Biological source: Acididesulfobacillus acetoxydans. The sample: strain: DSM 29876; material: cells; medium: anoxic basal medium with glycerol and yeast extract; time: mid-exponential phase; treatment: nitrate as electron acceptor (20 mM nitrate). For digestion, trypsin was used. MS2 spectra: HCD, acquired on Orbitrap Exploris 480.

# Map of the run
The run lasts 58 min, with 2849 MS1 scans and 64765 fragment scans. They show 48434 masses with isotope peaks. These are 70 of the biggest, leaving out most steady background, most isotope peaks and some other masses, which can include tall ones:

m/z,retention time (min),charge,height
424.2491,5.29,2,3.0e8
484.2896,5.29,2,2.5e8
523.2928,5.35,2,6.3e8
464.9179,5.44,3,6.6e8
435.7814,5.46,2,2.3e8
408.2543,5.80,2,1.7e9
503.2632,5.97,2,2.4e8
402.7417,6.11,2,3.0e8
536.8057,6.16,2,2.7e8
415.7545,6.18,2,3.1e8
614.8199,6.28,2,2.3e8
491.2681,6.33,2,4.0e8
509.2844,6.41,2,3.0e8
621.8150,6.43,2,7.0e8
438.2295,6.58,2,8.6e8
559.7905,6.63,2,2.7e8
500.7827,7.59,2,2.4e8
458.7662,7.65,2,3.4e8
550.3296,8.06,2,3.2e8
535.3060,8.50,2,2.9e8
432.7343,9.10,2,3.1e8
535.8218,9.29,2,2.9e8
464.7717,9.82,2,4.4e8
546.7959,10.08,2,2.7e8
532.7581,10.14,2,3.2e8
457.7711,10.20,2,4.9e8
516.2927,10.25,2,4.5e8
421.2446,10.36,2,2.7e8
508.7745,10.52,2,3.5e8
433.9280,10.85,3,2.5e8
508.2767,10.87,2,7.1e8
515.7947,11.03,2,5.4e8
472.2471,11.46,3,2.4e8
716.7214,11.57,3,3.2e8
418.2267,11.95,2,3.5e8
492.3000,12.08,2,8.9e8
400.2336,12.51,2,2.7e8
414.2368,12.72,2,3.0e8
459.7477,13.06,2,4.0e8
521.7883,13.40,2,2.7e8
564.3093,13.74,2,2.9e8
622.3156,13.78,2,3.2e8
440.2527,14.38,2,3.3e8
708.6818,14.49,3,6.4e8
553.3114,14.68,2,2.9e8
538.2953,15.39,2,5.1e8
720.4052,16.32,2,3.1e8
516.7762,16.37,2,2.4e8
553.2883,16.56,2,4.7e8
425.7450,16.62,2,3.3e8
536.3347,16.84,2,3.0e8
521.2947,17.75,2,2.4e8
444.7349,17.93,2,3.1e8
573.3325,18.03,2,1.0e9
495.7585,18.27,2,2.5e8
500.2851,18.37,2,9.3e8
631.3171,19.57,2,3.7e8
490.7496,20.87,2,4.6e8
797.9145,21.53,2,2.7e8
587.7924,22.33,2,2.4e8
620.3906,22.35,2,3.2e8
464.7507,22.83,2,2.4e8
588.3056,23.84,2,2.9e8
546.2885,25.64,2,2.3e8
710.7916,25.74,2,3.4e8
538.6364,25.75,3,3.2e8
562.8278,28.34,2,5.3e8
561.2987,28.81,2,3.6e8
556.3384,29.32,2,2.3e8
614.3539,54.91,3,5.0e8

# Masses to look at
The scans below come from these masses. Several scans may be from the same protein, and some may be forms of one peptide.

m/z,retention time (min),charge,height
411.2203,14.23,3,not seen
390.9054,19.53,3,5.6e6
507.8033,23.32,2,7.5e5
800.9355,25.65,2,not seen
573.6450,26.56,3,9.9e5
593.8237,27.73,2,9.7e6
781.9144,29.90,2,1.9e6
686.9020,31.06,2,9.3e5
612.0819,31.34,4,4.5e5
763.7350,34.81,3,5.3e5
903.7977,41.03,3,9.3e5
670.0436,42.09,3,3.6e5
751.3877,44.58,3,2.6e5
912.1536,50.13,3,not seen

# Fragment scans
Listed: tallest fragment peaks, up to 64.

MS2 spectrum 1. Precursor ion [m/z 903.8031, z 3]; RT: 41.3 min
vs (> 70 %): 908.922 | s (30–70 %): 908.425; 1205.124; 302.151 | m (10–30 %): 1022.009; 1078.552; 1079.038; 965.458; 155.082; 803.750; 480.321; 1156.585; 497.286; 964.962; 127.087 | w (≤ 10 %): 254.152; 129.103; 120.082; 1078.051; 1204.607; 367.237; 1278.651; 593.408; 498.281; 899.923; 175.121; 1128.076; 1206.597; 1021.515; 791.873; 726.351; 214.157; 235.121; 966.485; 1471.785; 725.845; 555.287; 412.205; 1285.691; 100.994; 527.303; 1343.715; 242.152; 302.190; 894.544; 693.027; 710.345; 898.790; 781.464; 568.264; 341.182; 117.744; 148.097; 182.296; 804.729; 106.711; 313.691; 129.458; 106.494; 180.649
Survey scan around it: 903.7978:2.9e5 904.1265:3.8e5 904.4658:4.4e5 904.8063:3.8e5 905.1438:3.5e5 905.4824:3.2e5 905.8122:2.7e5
Fragment ions: 908.425 (y15^2+); 302.151 (b3); 965.458 (y16^2+ 13C); 155.082 (b2); 480.321 (int(PGVIL)); 964.962 (y16^2+); 127.087 (a2); 254.152 (int(PGV)); 120.082 (F immonium); 1078.051 (y18^2+); 1204.607 (y21^2+); 367.237 (int(PGVI)); 593.408 (int(PGVILI)); 175.121 (y1); 1021.515 (y17^2+); 726.351 (y12^2+ 13C); 725.845 (y12^2+); 555.287 (b6); 527.303 (a6); 894.544 (b9); 781.464 (b8)
Call: GPFPGVILIPHMPGWDEFSRETAR [90%]
From: Alpha/Beta hydrolase fold (DEACI_1081, A0A8S0W285)

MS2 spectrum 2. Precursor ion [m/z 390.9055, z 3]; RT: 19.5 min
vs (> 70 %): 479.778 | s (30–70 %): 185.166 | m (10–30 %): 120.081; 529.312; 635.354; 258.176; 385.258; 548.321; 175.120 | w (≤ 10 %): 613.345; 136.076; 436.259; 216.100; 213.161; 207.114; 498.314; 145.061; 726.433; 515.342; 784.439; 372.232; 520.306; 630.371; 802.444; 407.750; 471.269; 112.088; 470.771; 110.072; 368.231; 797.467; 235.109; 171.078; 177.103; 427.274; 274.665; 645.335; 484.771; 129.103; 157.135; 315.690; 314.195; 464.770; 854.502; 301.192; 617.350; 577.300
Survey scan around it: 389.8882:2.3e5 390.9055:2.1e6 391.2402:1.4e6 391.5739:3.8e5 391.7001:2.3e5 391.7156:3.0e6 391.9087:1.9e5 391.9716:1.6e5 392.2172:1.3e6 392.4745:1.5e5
Fragment ions: 479.778 (y9^2+); 185.166 (a2); 529.312 (y10^2+); 258.176 (y4^2+); 175.120 (y1); 613.345 (y5-NH3); 436.259 (y8^2+); 216.100 (int(SGA)); 213.161 (b2); 498.314 (y4-NH3); 145.061 (int(SG)); 726.433 (y6-NH3); 515.342 (y4); 372.232 (y6^2+); 520.306 (y10-H2O^2+); 630.371 (y5); 407.750 (y7^2+); 471.269 (y9-NH3^2+); 112.088 (R-NH3 immonium); 470.771 (y9-H2O^2+); 797.467 (y7-NH3); 315.690 (y5^2+); 314.195 (y2-NH3)
Call: LVSGALDALRR [99%]
From: 6,7-dimethyl-8-ribityllumazine synthase (ribH, A0A8S0WZ77)

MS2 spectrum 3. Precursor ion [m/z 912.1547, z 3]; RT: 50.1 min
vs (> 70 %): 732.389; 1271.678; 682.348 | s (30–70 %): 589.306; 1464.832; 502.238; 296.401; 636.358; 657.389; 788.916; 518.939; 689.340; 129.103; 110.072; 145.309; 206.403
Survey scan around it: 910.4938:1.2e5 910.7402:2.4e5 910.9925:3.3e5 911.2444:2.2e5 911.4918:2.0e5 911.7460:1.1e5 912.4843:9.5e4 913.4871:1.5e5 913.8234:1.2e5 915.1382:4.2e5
Fragment ions: 682.348 (b12^2+); 589.306 (b11^2+); 636.358 (y12^2+); 657.389 (y6); 129.103 (y1-H2O); 110.072 (H immonium)
Call: HGAGEDRIDLIWVPGAFEIPLTAQK with an M+1 precursor [60%]
From: 6,7-dimethyl-8-ribityllumazine synthase (ribH, A0A8S0WZ77), if the peptide is right

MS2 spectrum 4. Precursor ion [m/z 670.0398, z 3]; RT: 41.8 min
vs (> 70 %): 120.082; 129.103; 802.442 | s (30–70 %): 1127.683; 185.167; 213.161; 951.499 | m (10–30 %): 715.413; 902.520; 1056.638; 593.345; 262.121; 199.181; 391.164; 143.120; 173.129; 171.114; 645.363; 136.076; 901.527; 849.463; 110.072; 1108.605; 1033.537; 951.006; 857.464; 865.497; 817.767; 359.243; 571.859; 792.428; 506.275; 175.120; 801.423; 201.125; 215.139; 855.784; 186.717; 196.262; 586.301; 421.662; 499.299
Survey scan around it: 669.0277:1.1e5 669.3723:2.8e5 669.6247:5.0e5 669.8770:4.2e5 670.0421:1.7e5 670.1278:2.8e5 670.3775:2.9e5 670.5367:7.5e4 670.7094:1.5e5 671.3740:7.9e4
Fragment ions: 120.082 (F immonium); 802.442 (y8); 715.413 (y7); 262.121 (b2); 391.164 (b3); 901.527 (y9); 865.497 (y16-NH3^2+); 359.243 (y3); 571.859 (y11^2+); 175.120 (y1); 499.299 (y10-NH3^2+)
Call: FNEFITNKLVSGALDALR [90%]
From: 6,7-dimethyl-8-ribityllumazine synthase (ribH, A0A8S0WZ77)

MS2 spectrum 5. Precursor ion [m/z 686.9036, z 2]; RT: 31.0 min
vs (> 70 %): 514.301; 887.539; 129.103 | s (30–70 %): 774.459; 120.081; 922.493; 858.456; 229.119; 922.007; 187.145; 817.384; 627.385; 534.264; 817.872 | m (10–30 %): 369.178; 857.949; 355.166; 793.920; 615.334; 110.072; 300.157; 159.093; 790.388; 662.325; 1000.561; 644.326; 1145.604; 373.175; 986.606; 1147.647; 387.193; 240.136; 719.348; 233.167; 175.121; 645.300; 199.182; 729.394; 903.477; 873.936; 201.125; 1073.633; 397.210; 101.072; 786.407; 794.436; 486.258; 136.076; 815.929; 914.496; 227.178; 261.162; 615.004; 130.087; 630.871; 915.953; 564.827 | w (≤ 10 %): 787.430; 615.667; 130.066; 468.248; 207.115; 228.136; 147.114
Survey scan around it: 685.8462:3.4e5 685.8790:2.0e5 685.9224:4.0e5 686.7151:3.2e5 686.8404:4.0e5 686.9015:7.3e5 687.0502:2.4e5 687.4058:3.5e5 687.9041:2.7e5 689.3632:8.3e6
Fragment ions: 514.301 (y6); 887.539 (y9); 129.103 (y1-H2O); 774.459 (y8); 120.081 (F immonium); 229.119 (b2); 627.385 (y7); 369.178 (b4-H2O); 300.157 (b3); 373.175 (int(DASV)); 986.606 (y10); 387.193 (b4); 240.136 (int(PAA)); 201.125 (a2); 1073.633 (y11); 486.258 (b5); 130.087 (y1-NH3); 468.248 (b5-H2O); 147.114 (y1)
Call: IDASVIFIPAAGAK [99%]
From: Succinate--CoA ligase [ADP-forming] subunit alpha (sucD, A0A8S0VX09)

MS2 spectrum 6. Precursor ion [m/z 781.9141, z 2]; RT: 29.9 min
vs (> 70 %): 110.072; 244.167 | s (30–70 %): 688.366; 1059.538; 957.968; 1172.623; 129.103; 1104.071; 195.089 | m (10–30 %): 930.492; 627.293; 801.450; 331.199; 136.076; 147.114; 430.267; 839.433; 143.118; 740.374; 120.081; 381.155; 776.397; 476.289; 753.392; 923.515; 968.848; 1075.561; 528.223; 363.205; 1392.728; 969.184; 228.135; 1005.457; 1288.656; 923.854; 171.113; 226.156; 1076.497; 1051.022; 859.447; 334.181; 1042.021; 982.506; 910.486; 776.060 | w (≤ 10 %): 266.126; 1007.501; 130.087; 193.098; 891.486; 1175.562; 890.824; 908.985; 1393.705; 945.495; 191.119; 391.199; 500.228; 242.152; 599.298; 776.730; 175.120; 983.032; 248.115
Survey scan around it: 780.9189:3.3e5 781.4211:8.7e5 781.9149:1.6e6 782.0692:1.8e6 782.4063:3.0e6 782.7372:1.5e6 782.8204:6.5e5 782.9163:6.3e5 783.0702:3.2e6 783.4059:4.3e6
Fragment ions: 688.366 (y6); 1059.538 (y9); 1172.623 (y10); 930.492 (y8); 801.450 (y7); 136.076 (Y immonium); 143.118 (a2); 476.289 (y4); 363.205 (a4); 228.135 (b3); 171.113 (b2); 391.199 (b4); 175.120 (y1)
Call: AVGYLEELPDVTTR [99%]
From: Heptaprenyl diphosphate synthase component 2 (DEACI_2414, A0A8S0XBX5)
Apparently also in the isolation window: HGADFVLVAPNRIDYMDVSPK [z=3] - 147.114 (y1); 195.089 (b2); 244.167 (y2); 266.126 (b3); 331.199 (y3); 381.155 (b4); 430.267 (y4); 528.223 (b5); 627.293 (b6); 740.374 (b7); 910.486 (b9)

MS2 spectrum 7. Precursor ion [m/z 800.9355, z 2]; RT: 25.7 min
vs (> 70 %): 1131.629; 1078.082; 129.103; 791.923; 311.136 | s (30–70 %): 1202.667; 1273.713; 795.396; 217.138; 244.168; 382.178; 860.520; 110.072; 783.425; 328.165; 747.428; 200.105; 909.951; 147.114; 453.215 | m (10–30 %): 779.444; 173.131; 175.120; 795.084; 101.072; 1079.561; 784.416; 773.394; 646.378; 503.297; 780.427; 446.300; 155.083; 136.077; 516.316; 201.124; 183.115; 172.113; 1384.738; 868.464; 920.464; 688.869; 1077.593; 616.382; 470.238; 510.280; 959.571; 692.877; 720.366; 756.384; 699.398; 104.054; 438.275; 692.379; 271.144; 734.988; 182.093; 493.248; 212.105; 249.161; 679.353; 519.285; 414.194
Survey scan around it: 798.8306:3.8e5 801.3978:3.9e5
Fragment ions: 1131.629 (y11); 129.103 (y1-H2O); 791.923 (precursor-H2O^2+); 311.136 (b3-NH3); 1202.667 (y12); 1273.713 (y13); 382.178 (b4-NH3); 860.520 (y8); 328.165 (b3); 747.428 (y7); 200.105 (b2); 147.114 (y1); 453.215 (b5-NH3); 173.131 (int(SL-CO)); 101.072 (a1); 646.378 (y6); 446.300 (y4); 201.124 (int(SL)); 183.115 (int(SL-H2O)); 1384.738 (y14-NH3); 470.238 (b5); 959.571 (y9); 692.877 (y14-NH3^2+); 692.379 (y14-H2O^2+); 271.144 (int(AQA)); 182.093 (b2-H2O)
Call: QAQAAGDVITAESLVK [99%]
From: L-rhamnose isomerase (DEACI_1977, A0A8S0WY63)

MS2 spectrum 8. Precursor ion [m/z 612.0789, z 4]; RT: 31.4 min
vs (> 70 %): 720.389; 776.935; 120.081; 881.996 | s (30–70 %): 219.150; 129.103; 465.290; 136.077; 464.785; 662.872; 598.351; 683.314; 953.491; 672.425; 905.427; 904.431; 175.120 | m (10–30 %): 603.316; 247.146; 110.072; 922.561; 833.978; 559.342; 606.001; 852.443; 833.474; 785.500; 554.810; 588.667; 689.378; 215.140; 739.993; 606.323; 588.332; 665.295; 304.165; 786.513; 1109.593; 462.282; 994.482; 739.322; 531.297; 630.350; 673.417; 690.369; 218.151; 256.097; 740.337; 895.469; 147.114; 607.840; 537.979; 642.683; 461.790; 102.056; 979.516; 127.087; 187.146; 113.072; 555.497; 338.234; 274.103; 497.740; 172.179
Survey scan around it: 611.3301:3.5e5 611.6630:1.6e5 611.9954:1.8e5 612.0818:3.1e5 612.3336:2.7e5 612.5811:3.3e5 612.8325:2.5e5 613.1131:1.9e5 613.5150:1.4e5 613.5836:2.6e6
Fragment ions: 720.389 (y14^2+); 776.935 (y15^2+); 120.081 (F immonium); 881.996 (y17^2+); 219.150 (a2); 136.077 (Y immonium); 662.872 (y13^2+); 598.351 (y12^2+); 683.314 (b6); 672.425 (y7); 175.120 (y1); 247.146 (b2); 110.072 (H immonium); 922.561 (y9); 833.978 (y16^2+ 13C); 559.342 (y6); 833.474 (y16^2+); 785.500 (y8); 588.667 (y17^3+ 13C); 588.332 (y17^3+); 665.295 (b6-H2O); 304.165 (b3); 256.097 (int(GTD-H2O)); 642.683 (y18^3+); 461.790 (y9^2+); 102.056 (E immonium); 979.516 (b18^2+); 274.103 (int(GTD))
Call: FVGTDYPLLDESSVHLLAAGGKR [99%]
From: Heptaprenyl diphosphate synthase component 2 (DEACI_2414, A0A8S0XBX5)

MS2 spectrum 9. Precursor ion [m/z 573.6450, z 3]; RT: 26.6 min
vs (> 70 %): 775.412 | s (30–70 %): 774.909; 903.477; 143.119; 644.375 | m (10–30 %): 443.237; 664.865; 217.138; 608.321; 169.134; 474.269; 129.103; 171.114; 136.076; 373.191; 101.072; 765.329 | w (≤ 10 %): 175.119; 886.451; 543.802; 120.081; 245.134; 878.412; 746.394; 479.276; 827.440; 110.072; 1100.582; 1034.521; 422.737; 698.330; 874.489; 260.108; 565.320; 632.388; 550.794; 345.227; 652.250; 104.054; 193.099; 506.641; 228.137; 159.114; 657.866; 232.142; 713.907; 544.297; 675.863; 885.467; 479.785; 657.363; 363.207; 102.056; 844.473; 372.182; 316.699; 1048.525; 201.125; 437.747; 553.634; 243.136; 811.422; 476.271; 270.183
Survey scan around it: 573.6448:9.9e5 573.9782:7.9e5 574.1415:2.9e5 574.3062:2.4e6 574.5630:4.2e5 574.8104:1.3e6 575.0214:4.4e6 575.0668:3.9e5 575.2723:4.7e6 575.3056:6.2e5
Against scan 6, the neutral mass is about 156.10 Da heavier. Shared peaks include scan 6's b2, b3 and y1. Moved by the same mass: scan 6's y4 to 632.388 (y5 here), y6 to 844.473 (y7 here).
Fragment ions: 774.909 (y13^2+); 143.119 (a2); 664.865 (y11^2+); 608.321 (y10^2+); 171.114 (b2); 136.076 (Y immonium); 373.191 (b4-H2O); 175.119 (y1); 543.802 (y9^2+); 746.394 (y12^2+); 479.276 (y8^2+); 827.440 (y7-NH3); 422.737 (y7^2+); 632.388 (y5); 228.137 (b3); 102.056 (E immonium); 844.473 (y7); 316.699 (y5^2+)
Call: AVGYLEELPDVTTRR [99%]
From: Heptaprenyl diphosphate synthase component 2 (DEACI_2414, A0A8S0XBX5)
Apparently also in the isolation window: LMQMAVELGR [z=2] - 232.142 (y2); 245.134 (b2); 345.227 (y3); 474.269 (y4); 644.375 (y6); 775.412 (y7); 903.477 (y8); 1034.521 (y9)

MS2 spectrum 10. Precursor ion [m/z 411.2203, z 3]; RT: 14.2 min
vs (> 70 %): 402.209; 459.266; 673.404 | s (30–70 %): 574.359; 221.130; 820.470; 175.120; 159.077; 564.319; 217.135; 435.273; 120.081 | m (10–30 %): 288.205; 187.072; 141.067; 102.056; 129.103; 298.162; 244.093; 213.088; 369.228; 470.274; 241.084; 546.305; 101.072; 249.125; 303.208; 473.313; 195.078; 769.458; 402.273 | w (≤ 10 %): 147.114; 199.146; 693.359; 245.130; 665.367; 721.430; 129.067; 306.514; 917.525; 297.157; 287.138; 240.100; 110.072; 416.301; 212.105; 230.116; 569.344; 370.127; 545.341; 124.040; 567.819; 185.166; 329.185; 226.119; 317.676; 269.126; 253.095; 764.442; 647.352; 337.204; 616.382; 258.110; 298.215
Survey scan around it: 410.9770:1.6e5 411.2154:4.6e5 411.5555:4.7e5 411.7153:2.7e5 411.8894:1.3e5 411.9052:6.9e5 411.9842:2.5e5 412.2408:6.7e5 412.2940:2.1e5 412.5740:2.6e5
Fragment ions: 459.266 (y8^2+); 673.404 (y6); 820.470 (y7); 175.120 (y1); 159.077 (a2); 120.081 (F immonium); 187.072 (b2); 102.056 (E immonium); 244.093 (b3); 917.525 (y8); 240.100 (int(EGA-H2O)); 416.301 (y3); 545.341 (y4); 226.119 (int(GAP)); 337.204 (y6^2+); 616.382 (y5); 258.110 (int(EGA))
Call: GEGAPFGAEIKR [98%]
From: Beta-Ala-Xaa dipeptidase (DEACI_3320, A0A8S0X0K9)
Apparently also in the isolation window: VLDHSLVTPPR [z=3] - 369.228 (y3); 470.274 (y4); 569.344 (y5); 665.367 (b6); 769.458 (y7)

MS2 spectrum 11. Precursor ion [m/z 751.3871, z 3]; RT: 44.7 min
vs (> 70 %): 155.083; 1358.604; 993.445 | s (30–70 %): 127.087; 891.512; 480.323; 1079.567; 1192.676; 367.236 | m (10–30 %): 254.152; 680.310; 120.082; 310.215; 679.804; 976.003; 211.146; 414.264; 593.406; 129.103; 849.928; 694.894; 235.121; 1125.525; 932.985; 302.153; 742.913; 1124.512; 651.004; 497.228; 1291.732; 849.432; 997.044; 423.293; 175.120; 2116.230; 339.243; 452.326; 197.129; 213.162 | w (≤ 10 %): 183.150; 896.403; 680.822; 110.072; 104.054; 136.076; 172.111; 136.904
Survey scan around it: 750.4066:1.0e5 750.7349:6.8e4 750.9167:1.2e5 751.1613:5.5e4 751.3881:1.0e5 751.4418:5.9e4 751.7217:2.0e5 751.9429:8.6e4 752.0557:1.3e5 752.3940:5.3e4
Relative to scan 1, the neutral mass is about 457.25 Da lighter. The peaks in common include that scan's b2, b3 and y1. Shifted by that mass, divided by the ion's charge: that scan's y12^2+ to 497.228 (y8^2+ here), y15^2+ to 679.804 (y11^2+ here), y18^2+ to 849.432 (y14^2+ here), y21^2+ to 976.003 (y17^2+ here).
Fragment ions: 155.083 (b2); 1358.604 (y11); 993.445 (y8); 127.087 (a2); 480.323 (int(PGVIL)); 367.236 (int(PGVI)); 254.152 (int(PGV)); 680.310 (y11^2+ 13C); 120.082 (F immonium); 679.804 (y11^2+); 976.003 (y17^2+); 211.146 (int(IP)); 593.406 (int(PGVILI)); 849.928 (y14^2+ 13C); 235.121 (int(PH)); 302.153 (b3); 651.004 (y17^3+); 497.228 (y8^2+); 849.432 (y14^2+); 175.120 (y1); 213.162 (int(VI)); 183.150 (int(IP-CO)); 896.403 (y7); 110.072 (H immonium); 104.054 (M immonium)
Call: GPFPGVILIPHMPGWDEFSR [90%]
From: Alpha/Beta hydrolase fold (DEACI_1081, A0A8S0W285)

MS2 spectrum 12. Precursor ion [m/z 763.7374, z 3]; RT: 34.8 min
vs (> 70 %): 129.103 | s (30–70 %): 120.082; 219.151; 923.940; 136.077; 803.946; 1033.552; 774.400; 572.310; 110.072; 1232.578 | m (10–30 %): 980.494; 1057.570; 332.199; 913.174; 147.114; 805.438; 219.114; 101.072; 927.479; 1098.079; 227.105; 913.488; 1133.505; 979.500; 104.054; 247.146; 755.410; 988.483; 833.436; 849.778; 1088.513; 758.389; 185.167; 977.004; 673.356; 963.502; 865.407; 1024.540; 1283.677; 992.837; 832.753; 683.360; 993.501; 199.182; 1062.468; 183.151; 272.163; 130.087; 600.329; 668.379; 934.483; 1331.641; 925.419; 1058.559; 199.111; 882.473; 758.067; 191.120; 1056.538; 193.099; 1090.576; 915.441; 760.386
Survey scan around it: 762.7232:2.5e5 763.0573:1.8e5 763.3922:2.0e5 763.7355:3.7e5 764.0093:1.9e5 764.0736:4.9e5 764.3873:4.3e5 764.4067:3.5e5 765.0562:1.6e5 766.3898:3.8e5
Against scan 8, the neutral mass is about 156.10 Da lighter. Shared peaks include that scan's b2 and b18^2+. Moved by the same mass, divided by the ion's charge: that scan's y16^2+ to 755.410 (y15^2+ here), y17^2+ to 803.946 (y16^2+ here).
Fragment ions: 129.103 (y1-H2O); 120.082 (F immonium); 219.151 (a2); 136.077 (Y immonium); 803.946 (y16^2+); 110.072 (H immonium); 1232.578 (b11-H2O); 332.199 (y4); 147.114 (y1); 979.500 (b18^2+); 247.146 (b2); 755.410 (y15^2+); 1283.677 (y13); 993.501 (y19^2+); 130.087 (y1-NH3); 934.483 (y18-NH3^2+); 758.067 (precursor-NH3^3+)
Call: FVGTDYPLLDESSVHLLAAGGK [75%]
From: Heptaprenyl diphosphate synthase component 2 (DEACI_2414, A0A8S0XBX5), if the peptide is right
Apparently also in the isolation window: TGLAEMLKGGVIMDVTTPEQAK [z=3] - 272.163 (b3); 572.310 (y5); 673.356 (y6); 774.400 (y7)

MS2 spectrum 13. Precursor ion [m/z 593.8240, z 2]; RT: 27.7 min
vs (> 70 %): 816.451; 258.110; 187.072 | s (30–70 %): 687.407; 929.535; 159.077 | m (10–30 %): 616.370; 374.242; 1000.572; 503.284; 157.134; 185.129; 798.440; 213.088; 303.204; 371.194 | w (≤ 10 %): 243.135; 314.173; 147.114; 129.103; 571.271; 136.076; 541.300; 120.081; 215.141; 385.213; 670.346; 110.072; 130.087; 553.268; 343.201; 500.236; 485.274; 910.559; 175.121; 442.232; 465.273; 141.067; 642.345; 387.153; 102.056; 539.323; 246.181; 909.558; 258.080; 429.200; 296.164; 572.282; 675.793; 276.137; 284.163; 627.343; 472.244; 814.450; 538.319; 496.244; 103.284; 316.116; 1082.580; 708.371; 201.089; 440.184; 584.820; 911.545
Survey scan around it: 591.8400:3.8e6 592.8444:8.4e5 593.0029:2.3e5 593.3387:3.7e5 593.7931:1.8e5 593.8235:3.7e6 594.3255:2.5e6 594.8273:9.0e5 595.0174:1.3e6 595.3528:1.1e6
Fragment ions: 816.451 (y8); 258.110 (b3); 187.072 (b2); 687.407 (y7); 929.535 (y9); 159.077 (a2); 616.370 (y6); 374.242 (y4); 1000.572 (y10); 503.284 (y5); 157.134 (int(AL-CO)); 185.129 (int(AL)); 798.440 (y8-H2O); 303.204 (y3); 371.194 (b4); 243.135 (int(LE)); 314.173 (int(ALE)); 147.114 (y1); 129.103 (y1-H2O); 571.271 (b6); 215.141 (int(LE-CO)); 385.213 (int(AALE)); 130.087 (y1-NH3); 553.268 (b6-H2O); 343.201 (a4); 500.236 (b5); 485.274 (y5-H2O); 465.273 (y9^2+); 102.056 (E immonium); 246.181 (y2); 296.164 (int(ALE-H2O)); 472.244 (a5); 201.089 (int(EA)); 584.820 (precursor-H2O^2+)
Call: DAALEALEAGVK [99%]
From: Succinate--CoA ligase [ADP-forming] subunit alpha (sucD, A0A8S0VX09)

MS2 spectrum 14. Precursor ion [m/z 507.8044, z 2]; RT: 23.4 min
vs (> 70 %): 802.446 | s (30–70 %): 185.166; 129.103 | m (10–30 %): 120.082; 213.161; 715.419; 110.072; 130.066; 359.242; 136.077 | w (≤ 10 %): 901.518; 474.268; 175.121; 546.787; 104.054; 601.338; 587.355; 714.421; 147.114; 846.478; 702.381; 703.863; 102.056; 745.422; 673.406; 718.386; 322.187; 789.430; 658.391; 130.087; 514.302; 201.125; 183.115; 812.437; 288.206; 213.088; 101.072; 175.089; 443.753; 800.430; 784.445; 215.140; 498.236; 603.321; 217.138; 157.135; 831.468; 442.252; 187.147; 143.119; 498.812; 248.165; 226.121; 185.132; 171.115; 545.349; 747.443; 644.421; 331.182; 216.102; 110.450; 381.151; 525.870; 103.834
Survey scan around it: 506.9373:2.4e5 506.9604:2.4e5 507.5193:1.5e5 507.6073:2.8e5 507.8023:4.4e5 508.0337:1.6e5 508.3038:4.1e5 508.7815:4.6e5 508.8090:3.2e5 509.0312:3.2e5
Compared with scan 2, this peptide measures about 156.10 Da lighter. Shared peaks include that scan's b2 and y1. Shifted by that mass: scan 2's y4 to 359.242 (y3 here), y5 to 474.268 (y4 here).
Fragment ions: 802.446 (y8); 185.166 (a2); 213.161 (b2); 715.419 (y7); 359.242 (y3); 901.518 (y9); 474.268 (y4); 175.121 (y1); 587.355 (y5); 658.391 (y6); 288.206 (y2); 784.445 (y8-H2O); 442.252 (y9-H2O^2+)
Call: LVSGALDALR [99%]
From: 6,7-dimethyl-8-ribityllumazine synthase (ribH, A0A8S0WZ77)

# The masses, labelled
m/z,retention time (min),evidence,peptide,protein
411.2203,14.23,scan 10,GEGAPFGAEIKR,Beta-Ala-Xaa dipeptidase (A0A8S0X0K9)
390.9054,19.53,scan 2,LVSGALDALRR,ribH
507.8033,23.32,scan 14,LVSGALDALR,ribH
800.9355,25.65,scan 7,QAQAAGDVITAESLVK,L-rhamnose isomerase (A0A8S0WY63)
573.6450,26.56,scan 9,AVGYLEELPDVTTRR,Heptaprenyl diphosphate synthase component 2 (A0A8S0XBX5)
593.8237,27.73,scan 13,DAALEALEAGVK,sucD
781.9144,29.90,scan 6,AVGYLEELPDVTTR,Heptaprenyl diphosphate synthase component 2 (A0A8S0XBX5)
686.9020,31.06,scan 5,IDASVIFIPAAGAK,sucD
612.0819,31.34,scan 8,FVGTDYPLLDESSVHLLAAGGKR,Heptaprenyl diphosphate synthase component 2 (A0A8S0XBX5)
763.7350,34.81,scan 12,FVGTDYPLLDESSVHLLAAGGK (uncertain),"Heptaprenyl diphosphate synthase component 2 (A0A8S0XBX5), if the peptide is right"
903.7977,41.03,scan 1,GPFPGVILIPHMPGWDEFSRETAR,Alpha/Beta hydrolase fold (A0A8S0W285)
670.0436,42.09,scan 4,FNEFITNKLVSGALDALR,ribH
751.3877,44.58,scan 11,GPFPGVILIPHMPGWDEFSR,Alpha/Beta hydrolase fold (A0A8S0W285)
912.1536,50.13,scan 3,HGAGEDRIDLIWVPGAFEIPLTAQK with an M+1 precursor (uncertain),"ribH, if the peptide is right"

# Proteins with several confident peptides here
- Scans 1 and 11: 2 peptides of Alpha/Beta hydrolase fold (DEACI_1081, A0A8S0W285). These scans cover residues 39-62 of its 259 residues.
- Scans 2, 4 and 14: 3 peptides of 6,7-dimethyl-8-ribityllumazine synthase (ribH, A0A8S0WZ77). These scans cover residues 22-40 of its 158 residues. Scan 3 may belong here too.
- Scans 5 and 13: 2 peptides of Succinate--CoA ligase [ADP-forming] subunit alpha (sucD, A0A8S0VX09). These scans cover residues 66-91 of its 309 residues.
- Scans 6, 8 and 9: 3 peptides of Heptaprenyl diphosphate synthase component 2 (DEACI_2414, A0A8S0XBX5). These scans cover residues 24-46 and 294-308 of its 322 residues. Scan 12 may belong here too.